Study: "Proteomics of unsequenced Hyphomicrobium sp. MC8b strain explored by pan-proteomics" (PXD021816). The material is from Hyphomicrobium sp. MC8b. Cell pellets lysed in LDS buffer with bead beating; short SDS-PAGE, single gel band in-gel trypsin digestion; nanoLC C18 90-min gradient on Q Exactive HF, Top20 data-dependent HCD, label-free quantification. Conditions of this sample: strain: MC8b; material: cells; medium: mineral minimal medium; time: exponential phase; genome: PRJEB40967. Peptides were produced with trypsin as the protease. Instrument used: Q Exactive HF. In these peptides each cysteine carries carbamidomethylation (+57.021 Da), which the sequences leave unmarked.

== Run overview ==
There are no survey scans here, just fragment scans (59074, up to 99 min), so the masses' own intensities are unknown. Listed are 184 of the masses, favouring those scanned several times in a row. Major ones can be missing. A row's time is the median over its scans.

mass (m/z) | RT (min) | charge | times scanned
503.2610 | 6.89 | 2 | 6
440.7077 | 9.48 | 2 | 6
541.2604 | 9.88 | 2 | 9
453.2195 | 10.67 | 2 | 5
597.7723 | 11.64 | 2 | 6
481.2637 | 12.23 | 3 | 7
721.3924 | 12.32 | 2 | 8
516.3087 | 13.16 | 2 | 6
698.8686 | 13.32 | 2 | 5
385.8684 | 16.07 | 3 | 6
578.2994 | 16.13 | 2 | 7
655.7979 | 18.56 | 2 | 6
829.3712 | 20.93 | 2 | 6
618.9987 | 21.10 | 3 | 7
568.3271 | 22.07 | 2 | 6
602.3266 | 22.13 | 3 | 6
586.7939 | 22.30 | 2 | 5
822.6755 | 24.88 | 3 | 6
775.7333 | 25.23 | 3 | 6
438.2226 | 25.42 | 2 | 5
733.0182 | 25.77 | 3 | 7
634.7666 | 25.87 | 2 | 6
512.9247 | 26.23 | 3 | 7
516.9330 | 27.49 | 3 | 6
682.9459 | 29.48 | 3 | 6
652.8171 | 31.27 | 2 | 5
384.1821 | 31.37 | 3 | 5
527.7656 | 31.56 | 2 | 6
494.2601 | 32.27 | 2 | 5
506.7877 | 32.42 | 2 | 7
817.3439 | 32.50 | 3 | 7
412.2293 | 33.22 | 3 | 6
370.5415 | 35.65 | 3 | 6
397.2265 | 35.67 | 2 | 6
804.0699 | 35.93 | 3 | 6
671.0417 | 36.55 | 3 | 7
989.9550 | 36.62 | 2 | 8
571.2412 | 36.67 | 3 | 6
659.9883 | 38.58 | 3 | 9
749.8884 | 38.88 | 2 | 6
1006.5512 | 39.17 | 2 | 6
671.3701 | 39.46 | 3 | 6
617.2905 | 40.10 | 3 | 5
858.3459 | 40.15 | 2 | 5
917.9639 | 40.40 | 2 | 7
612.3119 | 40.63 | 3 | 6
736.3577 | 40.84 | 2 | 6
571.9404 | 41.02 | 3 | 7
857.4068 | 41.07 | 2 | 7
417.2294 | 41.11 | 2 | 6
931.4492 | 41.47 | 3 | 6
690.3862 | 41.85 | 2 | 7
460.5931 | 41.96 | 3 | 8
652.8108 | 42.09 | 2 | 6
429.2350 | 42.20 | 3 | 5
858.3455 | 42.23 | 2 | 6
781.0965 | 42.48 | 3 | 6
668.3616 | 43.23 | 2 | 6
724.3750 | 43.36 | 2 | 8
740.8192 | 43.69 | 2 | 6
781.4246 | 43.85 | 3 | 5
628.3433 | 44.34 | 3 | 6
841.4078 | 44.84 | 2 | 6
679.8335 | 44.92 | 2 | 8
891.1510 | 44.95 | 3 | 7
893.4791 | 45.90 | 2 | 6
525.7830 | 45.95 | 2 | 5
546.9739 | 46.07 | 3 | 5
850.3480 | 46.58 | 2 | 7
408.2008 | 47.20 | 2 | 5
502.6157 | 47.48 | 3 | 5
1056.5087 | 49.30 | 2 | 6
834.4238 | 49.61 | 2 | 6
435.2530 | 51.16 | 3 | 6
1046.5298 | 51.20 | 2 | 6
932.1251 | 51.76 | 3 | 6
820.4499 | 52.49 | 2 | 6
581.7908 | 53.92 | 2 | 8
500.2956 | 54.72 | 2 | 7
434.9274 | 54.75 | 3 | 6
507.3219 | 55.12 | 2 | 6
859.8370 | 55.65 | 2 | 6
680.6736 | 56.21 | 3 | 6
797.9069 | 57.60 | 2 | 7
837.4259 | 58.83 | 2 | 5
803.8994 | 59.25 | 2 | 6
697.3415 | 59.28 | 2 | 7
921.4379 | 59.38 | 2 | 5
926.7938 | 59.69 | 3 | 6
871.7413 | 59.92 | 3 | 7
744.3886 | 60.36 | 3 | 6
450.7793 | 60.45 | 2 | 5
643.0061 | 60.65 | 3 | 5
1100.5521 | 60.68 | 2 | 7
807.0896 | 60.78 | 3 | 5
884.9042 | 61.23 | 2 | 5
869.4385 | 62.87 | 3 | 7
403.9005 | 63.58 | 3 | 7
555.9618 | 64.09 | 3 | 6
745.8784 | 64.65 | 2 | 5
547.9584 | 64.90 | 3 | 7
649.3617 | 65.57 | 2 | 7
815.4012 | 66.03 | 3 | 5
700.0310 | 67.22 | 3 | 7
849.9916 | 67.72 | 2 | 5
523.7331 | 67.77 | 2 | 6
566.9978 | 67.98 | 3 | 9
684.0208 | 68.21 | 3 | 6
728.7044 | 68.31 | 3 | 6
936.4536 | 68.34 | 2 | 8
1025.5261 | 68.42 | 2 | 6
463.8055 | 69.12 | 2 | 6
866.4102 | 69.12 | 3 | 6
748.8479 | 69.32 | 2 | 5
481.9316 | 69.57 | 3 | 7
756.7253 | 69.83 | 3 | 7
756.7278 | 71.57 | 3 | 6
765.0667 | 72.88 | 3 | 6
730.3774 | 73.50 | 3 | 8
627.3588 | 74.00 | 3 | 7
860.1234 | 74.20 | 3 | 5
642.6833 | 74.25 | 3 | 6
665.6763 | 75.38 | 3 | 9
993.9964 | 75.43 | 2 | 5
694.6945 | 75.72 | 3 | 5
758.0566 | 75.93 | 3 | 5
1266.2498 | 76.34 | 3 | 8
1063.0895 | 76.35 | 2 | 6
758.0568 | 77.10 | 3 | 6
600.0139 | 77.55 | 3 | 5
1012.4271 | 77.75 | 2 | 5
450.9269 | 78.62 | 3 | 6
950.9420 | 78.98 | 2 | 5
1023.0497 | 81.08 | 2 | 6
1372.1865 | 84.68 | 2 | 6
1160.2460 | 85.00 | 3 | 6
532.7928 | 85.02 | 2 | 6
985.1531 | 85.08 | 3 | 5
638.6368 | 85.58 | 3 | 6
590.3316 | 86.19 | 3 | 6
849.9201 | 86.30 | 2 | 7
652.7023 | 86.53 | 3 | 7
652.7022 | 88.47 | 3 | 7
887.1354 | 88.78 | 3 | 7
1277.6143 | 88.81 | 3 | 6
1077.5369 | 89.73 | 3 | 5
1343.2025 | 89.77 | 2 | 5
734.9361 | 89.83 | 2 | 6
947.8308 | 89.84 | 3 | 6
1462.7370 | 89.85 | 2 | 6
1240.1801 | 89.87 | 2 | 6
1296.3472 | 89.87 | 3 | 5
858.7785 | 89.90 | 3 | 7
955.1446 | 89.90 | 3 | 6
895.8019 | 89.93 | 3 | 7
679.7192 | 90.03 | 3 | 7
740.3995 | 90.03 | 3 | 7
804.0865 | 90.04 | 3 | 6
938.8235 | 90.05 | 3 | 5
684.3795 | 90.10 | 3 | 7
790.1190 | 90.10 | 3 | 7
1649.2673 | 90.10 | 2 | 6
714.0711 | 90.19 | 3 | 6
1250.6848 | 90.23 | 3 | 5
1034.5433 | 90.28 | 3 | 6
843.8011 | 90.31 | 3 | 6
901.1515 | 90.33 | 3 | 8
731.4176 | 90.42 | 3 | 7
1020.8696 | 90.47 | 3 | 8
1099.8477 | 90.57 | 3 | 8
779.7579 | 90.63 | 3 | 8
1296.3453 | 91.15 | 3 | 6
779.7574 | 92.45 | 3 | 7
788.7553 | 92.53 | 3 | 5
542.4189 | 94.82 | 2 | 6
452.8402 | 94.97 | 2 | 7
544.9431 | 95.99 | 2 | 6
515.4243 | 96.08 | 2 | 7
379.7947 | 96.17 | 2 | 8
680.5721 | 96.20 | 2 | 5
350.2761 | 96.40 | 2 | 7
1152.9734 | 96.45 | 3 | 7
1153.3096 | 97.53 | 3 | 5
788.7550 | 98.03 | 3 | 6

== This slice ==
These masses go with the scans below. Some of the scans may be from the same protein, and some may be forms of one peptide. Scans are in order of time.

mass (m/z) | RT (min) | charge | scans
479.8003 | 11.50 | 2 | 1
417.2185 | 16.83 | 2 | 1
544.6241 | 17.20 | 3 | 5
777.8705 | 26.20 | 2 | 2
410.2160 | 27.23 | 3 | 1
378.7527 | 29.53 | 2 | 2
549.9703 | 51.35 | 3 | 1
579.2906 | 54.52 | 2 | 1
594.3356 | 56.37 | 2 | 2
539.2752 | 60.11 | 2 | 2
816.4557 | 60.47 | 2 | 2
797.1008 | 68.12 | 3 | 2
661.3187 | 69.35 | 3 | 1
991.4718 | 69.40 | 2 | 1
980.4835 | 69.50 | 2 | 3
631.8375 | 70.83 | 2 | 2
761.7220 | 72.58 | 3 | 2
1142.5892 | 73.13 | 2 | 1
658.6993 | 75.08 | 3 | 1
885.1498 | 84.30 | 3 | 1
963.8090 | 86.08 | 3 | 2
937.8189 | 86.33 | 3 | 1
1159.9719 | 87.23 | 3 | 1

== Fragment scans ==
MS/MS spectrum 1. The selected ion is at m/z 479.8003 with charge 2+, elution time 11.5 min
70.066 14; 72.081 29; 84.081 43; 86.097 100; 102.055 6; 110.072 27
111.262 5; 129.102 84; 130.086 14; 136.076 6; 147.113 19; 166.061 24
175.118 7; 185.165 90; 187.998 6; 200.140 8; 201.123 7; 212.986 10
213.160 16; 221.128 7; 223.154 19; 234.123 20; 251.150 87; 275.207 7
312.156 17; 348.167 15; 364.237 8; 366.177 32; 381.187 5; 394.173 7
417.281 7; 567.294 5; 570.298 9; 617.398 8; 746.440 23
Matched peaks:
147.113 → y1+ +K
275.207 → y2+ +K
417.281 → y4+ +AA
617.398 → y6+ +TV
746.440 → y7+ +E
213.160 → b2+ +LV
129.102 → y1-H2O+
130.086 → y1-NH3+
185.165 → a2+
72.081 → V immonium
84.081 → K-NH3 immonium
86.097 → L/I immonium
102.055 → E immonium
Top hit: LVETVAAKK, confident

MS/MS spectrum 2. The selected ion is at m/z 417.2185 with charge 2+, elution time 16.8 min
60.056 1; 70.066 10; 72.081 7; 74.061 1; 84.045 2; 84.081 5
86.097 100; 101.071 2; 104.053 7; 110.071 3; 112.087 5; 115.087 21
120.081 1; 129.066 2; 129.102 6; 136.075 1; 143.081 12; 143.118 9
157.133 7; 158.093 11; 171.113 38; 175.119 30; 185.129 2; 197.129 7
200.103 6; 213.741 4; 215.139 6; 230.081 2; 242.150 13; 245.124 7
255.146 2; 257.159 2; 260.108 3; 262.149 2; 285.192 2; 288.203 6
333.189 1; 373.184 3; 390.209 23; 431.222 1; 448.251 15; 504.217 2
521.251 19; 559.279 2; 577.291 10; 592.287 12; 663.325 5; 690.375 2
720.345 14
Matched peaks:
175.119 → y1+ +R
262.149 → y2+ +S
333.189 → y3+ +A
390.209 → y4+ +G
521.251 → y5+ +M
592.287 → y6+ +A
663.325 → y7+ +A
720.345 → y8+ +G
171.113 → b2+ +LG
242.150 → b3+ +A
158.093 → y1-NH3+
245.124 → y2-NH3+
373.184 → y4-NH3+
143.118 → a2+
101.071 → internal GA-CO
115.087 → internal AA-CO
129.066 → internal GA
143.081 → internal AA
200.103 → internal GAA
260.108 → internal AMG
86.097 → L/I immonium
104.053 → M immonium
112.087 → R-NH3 immonium
Top hit: LGAAMGASR, confident

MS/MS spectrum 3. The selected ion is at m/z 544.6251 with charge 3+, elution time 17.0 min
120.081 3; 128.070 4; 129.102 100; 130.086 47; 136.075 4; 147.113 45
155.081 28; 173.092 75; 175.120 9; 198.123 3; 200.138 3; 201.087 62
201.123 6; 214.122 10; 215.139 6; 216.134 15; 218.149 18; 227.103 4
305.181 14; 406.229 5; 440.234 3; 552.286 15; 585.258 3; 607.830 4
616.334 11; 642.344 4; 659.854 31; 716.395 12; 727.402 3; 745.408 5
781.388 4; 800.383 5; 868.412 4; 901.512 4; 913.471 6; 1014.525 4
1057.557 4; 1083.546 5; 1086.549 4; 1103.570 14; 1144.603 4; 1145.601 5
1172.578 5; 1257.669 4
Matched peaks:
147.113 → y1+ +K
218.149 → y2+ +A
305.181 → y3+ +S
406.229 → y4+ +T
745.408 → y7+ +PEL
901.512 → y8+ +R
1103.570 → y10+ +SD
552.286 → y10++
659.854 → y12++ +SK
440.234 → y12+++
716.395 → y13++ +L
201.087 → b2+ +AE
616.334 → b6+
129.102 → y1-H2O+
130.086 → y1-NH3+
200.138 → y2-H2O+
201.123 → y2-NH3+
727.402 → y7-H2O+
1086.549 → y10-NH3+
607.830 → y11-NH3++
173.092 → a2+
198.123 → internal SK-H2O
215.139 → internal LT
216.134 → internal SK
227.103 → internal PE
Top hit: AELSKSDRPELTSAK, confident

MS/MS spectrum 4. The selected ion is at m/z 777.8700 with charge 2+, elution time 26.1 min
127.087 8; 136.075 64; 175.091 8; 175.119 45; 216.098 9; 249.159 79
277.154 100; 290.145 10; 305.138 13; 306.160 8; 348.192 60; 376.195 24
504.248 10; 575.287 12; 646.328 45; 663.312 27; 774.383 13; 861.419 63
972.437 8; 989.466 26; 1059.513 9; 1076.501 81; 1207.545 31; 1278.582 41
Matched peaks:
175.119 → y1+ +R
376.195 → y3+ +SN
504.248 → y4+ +Q
575.287 → y5+ +A
646.328 → y6+ +A
774.383 → y7+ +Q
861.419 → y8+ +S
989.466 → y9+ +Q
1076.501 → y10+ +S
1207.545 → y11+ +M
1278.582 → y12+ +A
277.154 → b2+ +LY
348.192 → b3+ +A
972.437 → y9-NH3+
249.159 → a2+
216.098 → internal SQ
136.075 → Y immonium
Top hit: LYAMSQSQAAQSNR, confident

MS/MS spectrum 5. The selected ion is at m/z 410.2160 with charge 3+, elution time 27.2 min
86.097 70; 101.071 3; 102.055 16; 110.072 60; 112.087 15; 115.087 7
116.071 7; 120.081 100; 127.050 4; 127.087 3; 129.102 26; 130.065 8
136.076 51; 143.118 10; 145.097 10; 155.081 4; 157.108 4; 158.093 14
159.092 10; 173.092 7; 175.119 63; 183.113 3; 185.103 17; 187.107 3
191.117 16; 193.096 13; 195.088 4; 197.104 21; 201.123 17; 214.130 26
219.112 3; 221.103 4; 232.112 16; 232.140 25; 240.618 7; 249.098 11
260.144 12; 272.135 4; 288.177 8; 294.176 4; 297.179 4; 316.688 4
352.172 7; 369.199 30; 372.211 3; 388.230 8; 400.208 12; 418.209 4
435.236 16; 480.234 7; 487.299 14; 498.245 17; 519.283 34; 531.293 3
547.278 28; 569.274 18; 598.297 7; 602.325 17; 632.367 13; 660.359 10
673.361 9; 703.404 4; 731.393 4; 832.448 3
Matched peaks:
175.119 → y1+ +R
232.140 → y2+ +G
369.199 → y3+ +H
185.103 → y3++
498.245 → y4+ +E
569.274 → y5+ +A
214.130 → b2+ +GR
400.208 → b3+ +W
547.278 → b4+ +F
660.359 → b5+ +L
731.393 → b6+ +A
157.108 → y1-H2O+
158.093 → y1-NH3+
352.172 → y3-NH3+
480.234 → y4-H2O+
240.618 → y4-H2O++
197.104 → b2-NH3+
372.211 → a3+
519.283 → a4+
632.367 → a5+
703.404 → a6+
195.088 → internal HG
86.097 → L/I immonium
102.055 → E immonium
110.072 → H immonium
112.087 → R-NH3 immonium
120.081 → F immonium
159.092 → W immonium
Top hit: GRWFLAEHGR, confident

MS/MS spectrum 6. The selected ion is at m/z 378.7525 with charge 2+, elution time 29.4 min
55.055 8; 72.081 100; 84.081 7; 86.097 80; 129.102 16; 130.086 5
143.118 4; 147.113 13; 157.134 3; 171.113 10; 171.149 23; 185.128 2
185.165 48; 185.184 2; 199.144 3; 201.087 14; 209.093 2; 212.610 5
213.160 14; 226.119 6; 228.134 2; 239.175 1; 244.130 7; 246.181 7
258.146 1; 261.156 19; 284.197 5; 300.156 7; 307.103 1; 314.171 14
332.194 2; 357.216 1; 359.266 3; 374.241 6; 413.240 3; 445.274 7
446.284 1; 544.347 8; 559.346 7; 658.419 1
Matched peaks:
147.113 → y1+ +K
261.156 → y2+ +N
374.241 → y3+ +I
445.274 → y4+ +A
544.347 → y5+ +V
213.160 → b2+ +VI
129.102 → y1-H2O+
130.086 → y1-NH3+
244.130 → y2-NH3+
357.216 → y3-NH3+
185.165 → a2+
143.118 → internal VA-CO
157.134 → internal AI-CO
171.113 → internal VA
185.128 → internal AI
228.134 → internal IN
284.197 → internal IVA
72.081 → V immonium
84.081 → K-NH3 immonium
86.097 → L/I immonium
Top hit: VIVAINK, probable

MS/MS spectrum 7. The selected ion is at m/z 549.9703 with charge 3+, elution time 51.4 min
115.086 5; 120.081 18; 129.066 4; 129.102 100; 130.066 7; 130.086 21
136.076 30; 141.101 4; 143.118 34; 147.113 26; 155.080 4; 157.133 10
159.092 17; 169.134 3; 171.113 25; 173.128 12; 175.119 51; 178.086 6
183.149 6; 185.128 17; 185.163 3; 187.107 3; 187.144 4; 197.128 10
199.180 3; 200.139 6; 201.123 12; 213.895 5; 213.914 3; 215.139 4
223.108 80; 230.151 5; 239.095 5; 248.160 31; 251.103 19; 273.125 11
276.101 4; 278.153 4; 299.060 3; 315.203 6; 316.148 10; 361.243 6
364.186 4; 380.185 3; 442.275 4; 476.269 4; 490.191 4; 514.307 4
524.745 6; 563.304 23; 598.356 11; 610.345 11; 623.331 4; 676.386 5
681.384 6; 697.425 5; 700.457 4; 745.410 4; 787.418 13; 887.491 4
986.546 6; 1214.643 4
Matched peaks:
147.113 → y1+ +K
248.160 → y2+ +T
361.243 → y3+ +I
476.269 → y4+ +D
563.304 → y5+ +S
676.386 → y6+ +I
171.113 → b2+ +VA
598.356 → b6+
697.425 → b7+ +V
129.102 → y1-H2O+
130.086 → y1-NH3+
230.151 → y2-H2O+
787.418 → y7-NH3+
986.546 → y9-CH4SO+
143.118 → a2+
316.148 → internal ISD
Top hit: VAAKLDVM[Oxidation]QISDITK, confident

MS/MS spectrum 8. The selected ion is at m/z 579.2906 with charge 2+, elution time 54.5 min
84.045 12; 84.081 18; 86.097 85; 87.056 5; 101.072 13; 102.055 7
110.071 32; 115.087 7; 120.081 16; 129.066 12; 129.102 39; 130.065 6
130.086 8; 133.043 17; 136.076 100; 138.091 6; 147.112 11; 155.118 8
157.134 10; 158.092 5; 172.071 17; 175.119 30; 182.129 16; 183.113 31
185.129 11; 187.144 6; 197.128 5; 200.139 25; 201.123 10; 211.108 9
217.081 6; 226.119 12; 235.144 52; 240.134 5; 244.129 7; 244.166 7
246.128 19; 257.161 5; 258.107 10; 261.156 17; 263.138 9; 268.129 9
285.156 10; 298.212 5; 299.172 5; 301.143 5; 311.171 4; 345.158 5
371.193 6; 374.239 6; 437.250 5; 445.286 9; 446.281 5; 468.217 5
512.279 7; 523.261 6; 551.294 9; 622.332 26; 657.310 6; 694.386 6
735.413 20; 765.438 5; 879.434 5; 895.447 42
Matched peaks:
175.119 → y1+ +R
437.250 → y3+ +YV
551.294 → y4+ +N
622.332 → y5+ +A
735.413 → y6+ +L
895.447 → y7+ +C
263.138 → b2+ +YV
158.092 → y1-NH3+
257.161 → y2-NH3+
235.144 → a2+
157.134 → internal LA-CO
185.129 → internal LA
299.172 → internal LAN
345.158 → internal CLA
86.097 → L/I immonium
87.056 → N immonium
133.043 → C(cam) immonium
136.076 → Y immonium
Top hit: YVCLANYVR, confident

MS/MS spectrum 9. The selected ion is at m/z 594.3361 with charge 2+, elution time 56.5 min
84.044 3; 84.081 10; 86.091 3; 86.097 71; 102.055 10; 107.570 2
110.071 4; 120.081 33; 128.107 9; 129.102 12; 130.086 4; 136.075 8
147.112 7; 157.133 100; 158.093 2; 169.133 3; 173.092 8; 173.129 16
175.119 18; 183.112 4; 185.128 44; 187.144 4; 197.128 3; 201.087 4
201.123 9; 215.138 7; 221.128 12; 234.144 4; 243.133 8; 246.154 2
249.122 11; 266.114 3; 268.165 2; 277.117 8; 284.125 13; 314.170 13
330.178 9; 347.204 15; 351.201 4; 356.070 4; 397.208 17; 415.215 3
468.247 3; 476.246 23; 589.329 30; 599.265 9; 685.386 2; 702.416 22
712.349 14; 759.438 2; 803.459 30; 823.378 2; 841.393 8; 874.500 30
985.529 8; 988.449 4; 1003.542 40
Matched peaks:
175.119 → y1+ +R
246.154 → y2+ +A
347.204 → y3+ +T
476.246 → y4+ +E
589.329 → y5+ +L
702.416 → y6+ +L
803.459 → y7+ +T
874.500 → y8+ +A
1003.542 → y9+ +E
185.128 → b2+ +AI
314.170 → b3+ +E
158.093 → y1-NH3+
330.178 → y3-NH3+
685.386 → y6-NH3+
985.529 → y9-H2O+
468.247 → b5-H2O+
157.133 → a2+
173.092 → internal AT
187.144 → internal TL-CO
197.128 → internal TL-H2O
201.087 → internal EA
215.138 → internal TL
243.133 → internal IE
415.215 → internal IEAT
84.044 → E-H2O immonium
86.097 → L/I immonium
102.055 → E immonium
Top hit: AIEATLLETAR, confident

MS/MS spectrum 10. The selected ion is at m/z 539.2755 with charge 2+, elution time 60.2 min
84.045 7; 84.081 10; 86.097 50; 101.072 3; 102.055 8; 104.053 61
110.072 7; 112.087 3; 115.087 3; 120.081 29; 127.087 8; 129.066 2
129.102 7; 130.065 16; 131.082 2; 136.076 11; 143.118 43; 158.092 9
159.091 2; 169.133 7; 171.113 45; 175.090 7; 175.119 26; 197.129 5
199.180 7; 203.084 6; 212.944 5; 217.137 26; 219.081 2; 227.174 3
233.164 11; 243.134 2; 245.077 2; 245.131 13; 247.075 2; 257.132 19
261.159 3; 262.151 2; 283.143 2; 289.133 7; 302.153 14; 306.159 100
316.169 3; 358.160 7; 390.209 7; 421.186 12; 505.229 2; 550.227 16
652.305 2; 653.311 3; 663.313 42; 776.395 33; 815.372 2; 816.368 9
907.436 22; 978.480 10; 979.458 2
Matched peaks:
175.119 → y1+ +R
306.159 → y2+ +M
421.186 → y3+ +D
550.227 → y4+ +E
663.313 → y5+ +I
776.395 → y6+ +L
907.436 → y7+ +M
978.480 → y8+ +A
171.113 → b2+ +VA
302.153 → b3+ +M
158.092 → y1-NH3+
289.133 → y2-NH3+
143.118 → a2+
175.090 → internal AM-CO
199.180 → internal LI-CO
203.084 → internal AM
217.137 → internal ML-CO
219.081 → internal DM-CO
227.174 → internal LI
243.134 → internal IE
245.077 → internal ED
245.131 → internal ML
247.075 → internal DM
316.169 → internal AML
358.160 → internal IED
84.045 → E-H2O immonium
86.097 → L/I immonium
102.055 → E immonium
104.053 → M immonium
112.087 → R-NH3 immonium
Top hit: VAMLIEDMR, confident

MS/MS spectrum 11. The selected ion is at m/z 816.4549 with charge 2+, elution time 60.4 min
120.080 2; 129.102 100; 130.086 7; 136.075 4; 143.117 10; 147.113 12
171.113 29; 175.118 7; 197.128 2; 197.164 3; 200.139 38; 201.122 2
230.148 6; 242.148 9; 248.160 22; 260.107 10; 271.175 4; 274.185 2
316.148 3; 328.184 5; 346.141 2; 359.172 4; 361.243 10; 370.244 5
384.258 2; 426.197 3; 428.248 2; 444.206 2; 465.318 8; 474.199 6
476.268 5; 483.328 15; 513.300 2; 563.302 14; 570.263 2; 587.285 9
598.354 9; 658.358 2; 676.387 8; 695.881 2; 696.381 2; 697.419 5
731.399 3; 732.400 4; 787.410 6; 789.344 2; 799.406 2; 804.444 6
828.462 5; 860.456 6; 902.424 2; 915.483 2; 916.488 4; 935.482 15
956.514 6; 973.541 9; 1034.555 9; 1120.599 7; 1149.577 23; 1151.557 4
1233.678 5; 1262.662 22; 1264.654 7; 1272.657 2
Compared with scan 7, this peptide measures about 15.99 Da lighter. Shared peaks include that scan's b6+, b7+, y1+, y2+, y3+, y4+, y5+ and y6+.
Matched peaks:
147.113 → y1+ +K
248.160 → y2+ +T
361.243 → y3+ +I
476.268 → y4+ +D
563.302 → y5+ +S
676.387 → y6+ +I
804.444 → y7+ +Q
935.482 → y8+ +M
1034.555 → y9+ +V
1149.577 → y10+ +D
1262.662 → y11+ +L
695.881 → y12++ +K
731.399 → y13++ +A
171.113 → b2+ +VA
242.148 → b3+ +A
370.244 → b4+ +K
483.328 → b5+ +L
598.354 → b6+ +D
697.419 → b7+ +V
828.462 → b8+ +M
956.514 → b9+ +Q
129.102 → y1-H2O+
130.086 → y1-NH3+
230.148 → y2-H2O+
787.410 → y7-NH3+
465.318 → b5-H2O+
143.117 → a2+
200.139 → internal AK
201.122 → internal IS
260.107 → internal MQ
271.175 → internal AAK
316.148 → internal ISD
328.184 → internal LDV
346.141 → internal DVM
359.172 → internal VMQ
384.258 → internal AAKL
428.248 → internal AKLD
444.206 → internal QISD
474.199 → internal DVMQ
696.381 → y12++ 13C
Top hit: VAAKLDVMQISDITK, confident

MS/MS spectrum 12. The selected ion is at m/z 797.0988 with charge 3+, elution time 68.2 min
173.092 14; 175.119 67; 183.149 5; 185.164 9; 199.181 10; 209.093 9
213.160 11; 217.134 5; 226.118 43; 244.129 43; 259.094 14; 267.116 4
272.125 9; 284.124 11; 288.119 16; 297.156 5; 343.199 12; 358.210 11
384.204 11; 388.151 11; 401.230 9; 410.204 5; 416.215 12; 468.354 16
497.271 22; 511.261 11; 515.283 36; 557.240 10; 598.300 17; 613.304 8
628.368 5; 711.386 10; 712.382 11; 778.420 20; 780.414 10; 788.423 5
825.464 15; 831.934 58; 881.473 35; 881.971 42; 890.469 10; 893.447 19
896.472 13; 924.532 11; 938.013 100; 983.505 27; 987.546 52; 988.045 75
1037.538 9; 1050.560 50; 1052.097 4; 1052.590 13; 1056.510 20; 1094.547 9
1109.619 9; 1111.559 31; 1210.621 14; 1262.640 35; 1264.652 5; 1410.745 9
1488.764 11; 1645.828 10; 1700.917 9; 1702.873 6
Matched peaks:
175.119 → y1+ +R
788.423 → y7+
1050.560 → y9+ +YV
1262.640 → y11+ +PD
831.934 → y14++ +PFR
881.473 → y15++ +V
938.013 → y16++ +I
987.546 → y17++ +V
173.092 → b2+ +TA
288.119 → b3+ +D
416.215 → b4+ +K
515.283 → b5+ +V
628.368 → b6+ +I
1645.828 → y14-NH3+
497.271 → b5-H2O+
185.164 → internal VI-CO
213.160 → internal VI
244.129 → internal DK
343.199 → internal DKV
401.230 → internal PFR
881.971 → y15++ 13C
988.045 → y17++ 13C
Top hit: TADKVIVPFRPDYVSQLAVDR, confident

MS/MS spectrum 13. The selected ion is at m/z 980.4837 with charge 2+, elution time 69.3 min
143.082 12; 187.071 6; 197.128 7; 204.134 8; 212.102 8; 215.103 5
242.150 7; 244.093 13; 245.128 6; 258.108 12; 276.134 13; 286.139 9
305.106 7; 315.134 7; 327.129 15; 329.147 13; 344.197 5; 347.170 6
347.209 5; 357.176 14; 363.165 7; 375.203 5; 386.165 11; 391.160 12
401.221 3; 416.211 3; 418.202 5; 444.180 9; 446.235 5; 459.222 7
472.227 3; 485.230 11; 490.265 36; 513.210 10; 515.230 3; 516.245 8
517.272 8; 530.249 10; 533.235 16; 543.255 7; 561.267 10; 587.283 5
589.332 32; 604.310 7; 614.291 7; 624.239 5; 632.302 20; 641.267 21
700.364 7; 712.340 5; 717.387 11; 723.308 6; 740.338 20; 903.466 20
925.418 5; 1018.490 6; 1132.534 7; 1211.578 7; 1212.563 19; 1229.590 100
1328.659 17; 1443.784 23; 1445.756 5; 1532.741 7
Matched peaks:
204.134 → y2+ +GK
490.265 → y5+ +GQT
589.332 → y6+ +V
717.387 → y7+ +Q
903.466 → y8+ +W
1018.490 → y9+ +D
1132.534 → y10+ +N
1229.590 → y11+ +P
1328.659 → y12+ +V
1532.741 → y14+ +GF
143.082 → b2+ +AA
242.150 → b3+ +V
357.176 → b4+ +D
485.230 → b6+ +AG
632.302 → b7+ +F
416.211 → y4-NH3+
700.364 → y7-NH3+
1211.578 → y11-H2O+
1212.563 → y11-NH3+
614.291 → b7-H2O+
604.310 → a7+
187.071 → internal DA
197.128 → internal VP
212.102 → internal PN
215.103 → internal VD
244.093 → internal DAG
276.134 → internal AGF
286.139 → internal AVD
327.129 → internal PND
344.197 → internal FVP
375.203 → internal AGFV
391.160 → internal DAGF
401.221 → internal GFVP
513.210 → internal PNDW
641.267 → internal PNDWQ
740.338 → internal PNDWQV
Top hit: AAVDAGFVPNDWQVGQTGK, confident

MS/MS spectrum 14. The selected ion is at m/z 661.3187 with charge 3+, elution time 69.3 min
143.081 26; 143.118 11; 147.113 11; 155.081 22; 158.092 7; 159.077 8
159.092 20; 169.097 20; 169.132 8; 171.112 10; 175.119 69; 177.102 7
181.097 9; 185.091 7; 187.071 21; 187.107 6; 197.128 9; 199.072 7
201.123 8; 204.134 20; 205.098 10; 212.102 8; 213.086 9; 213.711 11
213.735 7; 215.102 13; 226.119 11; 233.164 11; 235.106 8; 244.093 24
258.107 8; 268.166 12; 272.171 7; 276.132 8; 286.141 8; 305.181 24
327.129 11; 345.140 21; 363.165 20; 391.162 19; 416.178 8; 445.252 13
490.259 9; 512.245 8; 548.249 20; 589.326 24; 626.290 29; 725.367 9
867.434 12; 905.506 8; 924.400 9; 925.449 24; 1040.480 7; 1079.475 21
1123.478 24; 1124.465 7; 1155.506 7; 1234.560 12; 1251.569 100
Compared with scan 13, the neutral mass is about 21.98 Da heavier. The peaks in common include scan 13's b2+, y2+, y5+ and y6+. Shifted by that mass: scan 13's y9+ to 1040.480, y11+ to 1251.569.
Matched peaks:
147.113 → y1+ +K
204.134 → y2+ +G
305.181 → y3+ +T
490.259 → y5+ +GQ
589.326 → y6+ +V
1040.480 → y9+ +D[Cation:Na]WQ
1251.569 → y11+ +PN
626.290 → y11++
143.081 → b2+ +AA
1079.475 → b11+
187.107 → y2-NH3+
925.449 → b10-NH3+
244.093 → internal DAG
276.132 → internal AGF
286.141 → internal AVD
391.162 → internal DAGF
159.092 → W immonium
Top hit: AAVDAGFVPNDWQVGQTGK, carrying a sodium ion in place of a proton (+21.982 Da) at an undetermined site, probable

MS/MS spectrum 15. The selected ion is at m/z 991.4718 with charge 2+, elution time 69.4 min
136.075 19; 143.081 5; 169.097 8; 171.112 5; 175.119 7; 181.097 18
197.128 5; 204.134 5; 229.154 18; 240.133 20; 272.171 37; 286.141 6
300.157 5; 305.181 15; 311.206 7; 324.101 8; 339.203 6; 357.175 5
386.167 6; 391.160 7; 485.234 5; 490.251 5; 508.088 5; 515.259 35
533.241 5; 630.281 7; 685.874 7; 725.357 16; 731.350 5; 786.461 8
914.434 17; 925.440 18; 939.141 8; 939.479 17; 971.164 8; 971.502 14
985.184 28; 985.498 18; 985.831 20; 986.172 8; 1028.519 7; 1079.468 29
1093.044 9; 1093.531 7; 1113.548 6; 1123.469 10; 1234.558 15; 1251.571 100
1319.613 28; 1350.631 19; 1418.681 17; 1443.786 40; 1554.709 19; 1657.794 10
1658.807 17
The same neutral mass as scan 14, in a different charge state and at about the same time. Recurring here: that scan's b2+, b11+, y2+, y3+ and y11+.
Matched peaks:
204.134 → y2+ +GK
305.181 → y3+ +T
1251.571 → y11+
1350.631 → y12+ +V
1554.709 → y14+ +GF
143.081 → b2+ +AA
357.175 → b4+ +VD
485.234 → b6+ +AG
1079.468 → b11+
1234.558 → y11-NH3+
925.440 → b10-NH3+
286.141 → internal AVD
391.160 → internal DAGF
Top hit: AAVDAGFVPNDWQVGQTGK plus a sodium ion in place of a proton (+21.982 Da), site not determined, probable

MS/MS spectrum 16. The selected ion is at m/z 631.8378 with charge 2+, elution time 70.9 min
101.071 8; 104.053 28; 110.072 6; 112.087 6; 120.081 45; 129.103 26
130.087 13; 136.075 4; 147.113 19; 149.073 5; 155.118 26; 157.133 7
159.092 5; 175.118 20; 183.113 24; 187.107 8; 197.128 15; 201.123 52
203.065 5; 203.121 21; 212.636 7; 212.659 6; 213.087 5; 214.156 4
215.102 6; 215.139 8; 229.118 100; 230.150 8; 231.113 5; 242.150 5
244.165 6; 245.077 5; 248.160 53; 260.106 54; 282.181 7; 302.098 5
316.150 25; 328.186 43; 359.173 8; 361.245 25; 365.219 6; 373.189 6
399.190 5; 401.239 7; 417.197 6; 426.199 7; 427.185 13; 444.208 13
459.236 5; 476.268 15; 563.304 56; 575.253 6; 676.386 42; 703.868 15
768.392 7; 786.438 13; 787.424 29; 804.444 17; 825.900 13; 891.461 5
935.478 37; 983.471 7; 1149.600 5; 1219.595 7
Relative to scan 11, this peptide measures about 369.23 Da lighter. The peaks in common include scan 11's y1+, y2+, y3+, y4+, y5+, y6+, y7+ and y8+. Moved by the same mass: scan 11's b6+ to 229.118 (b2+ here), b7+ to 328.186 (b3+ here).
Matched peaks:
147.113 → y1+ +K
248.160 → y2+ +T
361.245 → y3+ +I
476.268 → y4+ +D
563.304 → y5+ +S
676.386 → y6+ +I
804.444 → y7+ +Q
935.478 → y8+ +M
229.118 → b2+ +LD
328.186 → b3+ +V
129.103 → y1-H2O+
130.087 → y1-NH3+
230.150 → y2-H2O+
786.438 → y7-H2O+
787.424 → y7-NH3+
201.123 → a2+
187.107 → internal DV-CO
197.128 → internal IT-H2O
203.065 → internal SD
214.156 → internal QI-CO
215.102 → internal DV
215.139 → internal IT
242.150 → internal QI
260.106 → internal MQ
316.150 → internal ISD
359.173 → internal VMQ
373.189 → internal MQI
417.197 → internal SDIT
444.208 → internal QISD
101.071 → Q immonium
104.053 → M immonium
Top hit: LDVMQISDITK, confident

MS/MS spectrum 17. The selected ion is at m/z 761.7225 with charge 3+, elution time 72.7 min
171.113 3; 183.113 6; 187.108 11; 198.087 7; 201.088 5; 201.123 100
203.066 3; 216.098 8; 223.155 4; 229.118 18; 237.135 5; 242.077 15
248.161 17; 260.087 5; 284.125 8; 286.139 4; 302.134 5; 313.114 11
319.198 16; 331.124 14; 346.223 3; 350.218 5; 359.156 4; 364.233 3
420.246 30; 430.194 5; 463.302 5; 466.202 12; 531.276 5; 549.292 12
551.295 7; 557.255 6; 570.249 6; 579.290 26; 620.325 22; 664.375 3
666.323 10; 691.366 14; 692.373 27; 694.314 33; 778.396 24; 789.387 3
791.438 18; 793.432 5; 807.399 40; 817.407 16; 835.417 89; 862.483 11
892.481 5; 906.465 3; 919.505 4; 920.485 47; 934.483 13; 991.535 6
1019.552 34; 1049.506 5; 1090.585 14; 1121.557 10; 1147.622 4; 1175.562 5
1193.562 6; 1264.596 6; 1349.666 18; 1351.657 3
Matched peaks:
229.118 → b2+ +DL
286.139 → b3+ +G
557.255 → b6+ +GDV
694.314 → b7+ +H
807.399 → b8+ +I
920.485 → b9+ +L
1019.552 → b10+ +V
187.108 → y4-NH3++
789.387 → b8-H2O+
201.123 → a2+
666.323 → a7+
892.481 → a9+
198.087 → internal GSA-H2O
216.098 → internal GSA
242.077 → internal GSD-H2O
260.087 → internal GSD
284.125 → internal SDV-H2O
302.134 → internal SDV
350.218 → internal VHI
359.156 → internal VGSD
364.233 → internal HIL
463.302 → internal VHIL
Top hit: DLGGDVHILVVGSDVGSAAETAAK selected as M+2, possible

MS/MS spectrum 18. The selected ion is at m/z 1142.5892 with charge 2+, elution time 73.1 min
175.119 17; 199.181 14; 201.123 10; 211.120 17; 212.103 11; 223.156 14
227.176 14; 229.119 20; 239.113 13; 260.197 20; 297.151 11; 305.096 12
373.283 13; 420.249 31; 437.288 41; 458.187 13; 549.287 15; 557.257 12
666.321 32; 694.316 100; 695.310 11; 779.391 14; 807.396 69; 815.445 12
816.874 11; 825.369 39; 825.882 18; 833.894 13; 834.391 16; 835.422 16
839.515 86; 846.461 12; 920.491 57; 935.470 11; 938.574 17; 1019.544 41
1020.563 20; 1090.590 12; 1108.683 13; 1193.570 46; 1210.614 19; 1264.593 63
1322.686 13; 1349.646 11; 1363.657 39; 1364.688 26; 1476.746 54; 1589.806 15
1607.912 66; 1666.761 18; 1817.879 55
Matched peaks:
229.119 → b2+ +DL
458.187 → b5+ +GGD
557.257 → b6+ +V
694.316 → b7+ +H
807.396 → b8+ +I
920.491 → b9+ +L
1019.544 → b10+ +V
1476.746 → b15+
201.123 → a2+
666.321 → a7+
Top hit: DLGGDVHILVVGSDVGSAAETAAK selected as M+3, likely

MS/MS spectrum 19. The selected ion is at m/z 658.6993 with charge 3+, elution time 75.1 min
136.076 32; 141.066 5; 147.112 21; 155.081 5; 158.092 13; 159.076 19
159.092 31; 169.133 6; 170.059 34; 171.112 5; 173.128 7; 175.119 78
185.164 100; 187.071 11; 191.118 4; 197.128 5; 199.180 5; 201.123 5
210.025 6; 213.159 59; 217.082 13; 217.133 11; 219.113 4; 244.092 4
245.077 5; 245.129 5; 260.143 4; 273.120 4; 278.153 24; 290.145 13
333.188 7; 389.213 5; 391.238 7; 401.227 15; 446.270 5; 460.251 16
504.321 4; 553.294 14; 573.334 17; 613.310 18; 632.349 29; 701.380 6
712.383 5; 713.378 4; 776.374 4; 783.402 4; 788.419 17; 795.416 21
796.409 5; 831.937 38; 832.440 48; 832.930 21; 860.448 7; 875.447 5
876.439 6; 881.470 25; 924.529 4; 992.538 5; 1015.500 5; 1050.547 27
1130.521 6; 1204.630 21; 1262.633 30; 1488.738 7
Compared with scan 12, the neutral mass is about 415.20 Da lighter. The peaks in common include that scan's y1+, y7+, y9+, y11+, y14++ and y15++.
Matched peaks:
175.119 → y1+ +R
290.145 → y2+ +D
389.213 → y3+ +V
460.251 → y4+ +A
573.334 → y5+ +L
788.419 → y7+ +SQ
1050.547 → y9+ +YV
1262.633 → y11+ +PD
783.402 → y13++ +FR
831.937 → y14++ +P
881.470 → y15++ +V
213.159 → b2+ +VI
924.529 → b8+
701.380 → b12++
158.092 → y1-NH3+
273.120 → y2-NH3+
185.164 → a2+
169.133 → internal VP-CO
171.112 → internal AV
197.128 → internal VP
217.133 → internal PF-CO
245.129 → internal PF
401.227 → internal PFR
613.310 → internal PFRPD
776.374 → internal PFRPDY
136.076 → Y immonium
832.440 → y14++ 13C
Top hit: VIVPFRPDYVSQLAVDR, confident

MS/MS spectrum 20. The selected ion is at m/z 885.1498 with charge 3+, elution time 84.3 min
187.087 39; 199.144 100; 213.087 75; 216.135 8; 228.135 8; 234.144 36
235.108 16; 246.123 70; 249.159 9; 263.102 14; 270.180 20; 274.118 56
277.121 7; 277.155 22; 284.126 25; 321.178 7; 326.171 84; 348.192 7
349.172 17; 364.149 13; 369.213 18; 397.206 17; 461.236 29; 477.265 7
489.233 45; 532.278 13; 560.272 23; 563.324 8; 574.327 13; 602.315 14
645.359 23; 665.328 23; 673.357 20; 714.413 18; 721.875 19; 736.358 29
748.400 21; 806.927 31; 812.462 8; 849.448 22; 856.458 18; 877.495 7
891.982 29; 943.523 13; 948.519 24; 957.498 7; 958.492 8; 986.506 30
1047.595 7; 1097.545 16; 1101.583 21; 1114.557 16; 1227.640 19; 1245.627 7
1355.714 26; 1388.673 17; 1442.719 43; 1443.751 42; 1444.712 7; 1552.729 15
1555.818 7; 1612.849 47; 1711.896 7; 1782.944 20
Matched peaks:
234.144 → y2+ +SK
349.172 → y3+ +D
477.265 → y4+ +K
665.328 → y6+ +GM
736.358 → y7+ +A
849.448 → y8+ +L
986.506 → y9+ +H
1114.557 → y10+ +Q
1227.640 → y11+ +I
1355.714 → y13+ +GA
721.875 → y14++ +S
1555.818 → y15+ +I
1612.849 → y16+ +G
806.927 → y16++
1711.896 → y17+ +V
856.458 → y17++
1782.944 → y18+ +A
891.982 → y18++
948.519 → y19++ +I
199.144 → b2+ +VV
270.180 → b3+ +A
216.135 → y2-H2O+
1097.545 → y10-NH3+
213.087 → internal PD
228.135 → internal AVG
249.159 → internal LY-CO
277.155 → internal LY
326.171 → internal PDL
348.192 → internal YIA
397.206 → internal APDL
489.233 → internal PDLY
602.315 → internal PDLYI
673.357 → internal PDLYIA
Top hit: VVAPDLYIAVGISGAIQHLAGMKDSK, confident

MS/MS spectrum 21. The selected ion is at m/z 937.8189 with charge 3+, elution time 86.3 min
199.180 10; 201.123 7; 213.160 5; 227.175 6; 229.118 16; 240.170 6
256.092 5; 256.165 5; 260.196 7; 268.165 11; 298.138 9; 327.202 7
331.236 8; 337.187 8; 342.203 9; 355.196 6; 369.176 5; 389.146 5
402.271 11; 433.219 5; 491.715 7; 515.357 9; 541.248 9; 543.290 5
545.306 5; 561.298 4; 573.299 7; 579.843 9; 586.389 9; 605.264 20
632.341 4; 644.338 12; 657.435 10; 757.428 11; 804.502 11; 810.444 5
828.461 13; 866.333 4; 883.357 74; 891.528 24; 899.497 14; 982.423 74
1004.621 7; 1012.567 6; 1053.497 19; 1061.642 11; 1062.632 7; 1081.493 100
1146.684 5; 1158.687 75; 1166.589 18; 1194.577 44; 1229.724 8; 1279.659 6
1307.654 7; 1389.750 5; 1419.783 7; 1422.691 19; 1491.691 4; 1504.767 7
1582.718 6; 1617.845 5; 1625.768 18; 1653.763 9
Matched peaks:
260.196 → y2+ +LK
331.236 → y3+ +A
402.271 → y4+ +A
515.357 → y5+ +L
586.389 → y6+ +A
657.435 → y7+ +A
804.502 → y8+ +F
891.528 → y9+ +S
1004.621 → y10+ +L
1061.642 → y11+ +G
1158.687 → y12+ +P
579.843 → y12++
1229.724 → y13+ +A
1389.750 → y14+ +C
1504.767 → y15+ +D
1617.845 → y16+ +L
433.219 → b3+ +RFE
605.264 → b5+ +GD
883.357 → b7+ +YD
982.423 → b8+ +V
491.715 → b8++
1081.493 → b9+ +V
541.248 → b9++
1194.577 → b10+ +I
1307.654 → b11+ +L
1422.691 → b12+ +D
1582.718 → b13+ +C
1653.763 → b14+ +A
866.333 → b7-NH3+
1053.497 → a9+
1166.589 → a10+
1279.659 → a11+
1625.768 → a14+
199.180 → internal IL-CO
201.123 → internal LS
213.160 → internal VI
227.175 → internal IL
229.118 → internal LD
256.165 → internal AAL
268.165 → internal PGL
327.202 → internal AALA
342.203 → internal ILD
355.196 → internal PGLS
389.146 → internal LDC
573.299 → internal PGLSFA
Top hit: RFEGDYDVVILDCAPGLSFAALAALK, confident

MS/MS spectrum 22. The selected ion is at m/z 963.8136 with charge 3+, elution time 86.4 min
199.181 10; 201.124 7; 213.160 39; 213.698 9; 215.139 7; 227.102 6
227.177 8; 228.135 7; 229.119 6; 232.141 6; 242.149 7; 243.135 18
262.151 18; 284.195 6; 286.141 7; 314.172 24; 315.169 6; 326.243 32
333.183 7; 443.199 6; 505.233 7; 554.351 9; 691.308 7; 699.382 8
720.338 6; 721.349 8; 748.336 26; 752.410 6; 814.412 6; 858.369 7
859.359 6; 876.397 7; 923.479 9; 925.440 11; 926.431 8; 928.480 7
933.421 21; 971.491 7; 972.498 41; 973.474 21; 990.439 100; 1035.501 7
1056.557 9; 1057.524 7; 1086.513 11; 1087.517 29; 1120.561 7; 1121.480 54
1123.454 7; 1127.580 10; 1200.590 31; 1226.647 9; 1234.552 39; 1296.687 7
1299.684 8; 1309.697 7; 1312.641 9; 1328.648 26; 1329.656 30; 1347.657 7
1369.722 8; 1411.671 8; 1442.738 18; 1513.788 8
Matched peaks: no ion series assigned
Top hit: no reliable match

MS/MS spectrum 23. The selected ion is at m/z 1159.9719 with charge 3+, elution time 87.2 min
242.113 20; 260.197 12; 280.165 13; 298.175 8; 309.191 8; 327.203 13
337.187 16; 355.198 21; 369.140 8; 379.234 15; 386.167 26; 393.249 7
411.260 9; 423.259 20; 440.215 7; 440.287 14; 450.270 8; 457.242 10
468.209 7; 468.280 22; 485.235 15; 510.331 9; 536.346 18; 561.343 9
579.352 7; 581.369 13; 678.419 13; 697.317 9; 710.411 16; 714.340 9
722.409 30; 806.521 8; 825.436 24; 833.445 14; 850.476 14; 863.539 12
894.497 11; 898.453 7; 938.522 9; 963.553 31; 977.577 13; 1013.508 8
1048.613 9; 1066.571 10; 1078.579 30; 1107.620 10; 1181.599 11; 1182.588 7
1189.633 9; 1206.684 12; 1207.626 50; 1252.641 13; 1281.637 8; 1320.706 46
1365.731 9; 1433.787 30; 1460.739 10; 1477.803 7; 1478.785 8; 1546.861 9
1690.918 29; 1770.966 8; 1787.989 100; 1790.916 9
Matched peaks: no ion series assigned
Top hit: no confident match

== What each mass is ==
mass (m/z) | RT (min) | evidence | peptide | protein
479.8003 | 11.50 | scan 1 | LVETVAAKK | Cellulose biosynthesis protein BcsQ (A0A1I7MZP0)
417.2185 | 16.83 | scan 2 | LGAAMGASR | Electron transfer flavoprotein subunit alpha (A0A1I7NU88)
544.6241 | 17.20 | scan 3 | AELSKSDRPELTSAK | Electron transfer flavoprotein subunit alpha (A0A1I7NU88)
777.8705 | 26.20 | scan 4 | LYAMSQSQAAQSNR | Uncharacterized protein (A0A1I7NVB0)
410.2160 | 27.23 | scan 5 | GRWFLAEHGR | Uncharacterized protein (A0A1I7NVB0)
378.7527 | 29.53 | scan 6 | VIVAINK | a variant or close relative of Electron transfer flavoprotein subunit alpha (A0A1I7NU88)
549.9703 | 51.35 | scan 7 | VAAKLDVM[Oxidation]QISDITK | Electron transfer flavoprotein subunit alpha (A0A1I7NU88)
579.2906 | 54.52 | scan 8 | YVCLANYVR | Cellulose biosynthesis protein BcsQ (A0A1I7MZP0)
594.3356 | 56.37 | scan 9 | AIEATLLETAR | a variant or close relative of Uncharacterized protein (A0A1I7NVB0)
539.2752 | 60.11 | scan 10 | VAMLIEDMR | Cellulose biosynthesis protein BcsQ (A0A1I7MZP0)
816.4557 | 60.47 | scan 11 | VAAKLDVMQISDITK | Electron transfer flavoprotein subunit alpha (A0A1I7NU88)
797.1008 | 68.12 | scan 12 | TADKVIVPFRPDYVSQLAVDR | Cellulose biosynthesis protein BcsQ (A0A1I7MZP0)
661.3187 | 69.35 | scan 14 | AAVDAGFVPNDWQVGQTGK with a sodium ion in place of a proton (+21.982 Da); the site is not settled | Electron transfer flavoprotein subunit alpha (A0A1I7NU88)
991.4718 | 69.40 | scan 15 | AAVDAGFVPNDWQVGQTGK with a sodium ion in place of a proton (+21.982 Da) (unlocalised) | Electron transfer flavoprotein subunit alpha (A0A1I7NU88)
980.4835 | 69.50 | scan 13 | AAVDAGFVPNDWQVGQTGK | Electron transfer flavoprotein subunit alpha (A0A1I7NU88)
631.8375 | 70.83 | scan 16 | LDVMQISDITK | Electron transfer flavoprotein subunit alpha (A0A1I7NU88)
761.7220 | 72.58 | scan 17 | DLGGDVHILVVGSDVGSAAETAAK selected as M+2 (only a guess) | Electron transfer flavoprotein subunit alpha (A0A1I7NU88), if the peptide is right
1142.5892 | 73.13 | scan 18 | DLGGDVHILVVGSDVGSAAETAAK selected as M+3 (uncertain) | Electron transfer flavoprotein subunit alpha (A0A1I7NU88), if the peptide is right
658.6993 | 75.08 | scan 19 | VIVPFRPDYVSQLAVDR | Cellulose biosynthesis protein BcsQ (A0A1I7MZP0)
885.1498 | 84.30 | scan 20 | VVAPDLYIAVGISGAIQHLAGMKDSK | Electron transfer flavoprotein subunit alpha (A0A1I7NU88)
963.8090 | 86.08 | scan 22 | not assigned | -
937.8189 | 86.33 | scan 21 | RFEGDYDVVILDCAPGLSFAALAALK | Cellulose biosynthesis protein BcsQ (A0A1I7MZP0)
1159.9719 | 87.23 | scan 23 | not assigned | -

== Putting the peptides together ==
- Scans 1, 8, 10, 12, 19 and 21: 6 peptides of Cellulose biosynthesis protein BcsQ (SAMN04488557_0875, A0A1I7MZP0, Hyphomicrobium facile). These scans cover residues 146-201, 216-224 and 287-295 of its 302 residues.
- Scans 2, 3, 6, 7, 11, 13, 14, 15, 16 and 20: 7 peptides of Electron transfer flavoprotein subunit alpha (SAMN04488557_3623, A0A1I7NU88, Hyphomicrobium facile) or of its close relatives. Scans 17 and 18 may belong here too.
- Scans 4, 5 and 9: 3 peptides of Uncharacterized protein (SAMN04488557_3737, A0A1I7NVB0, Hyphomicrobium facile) or of its close relatives.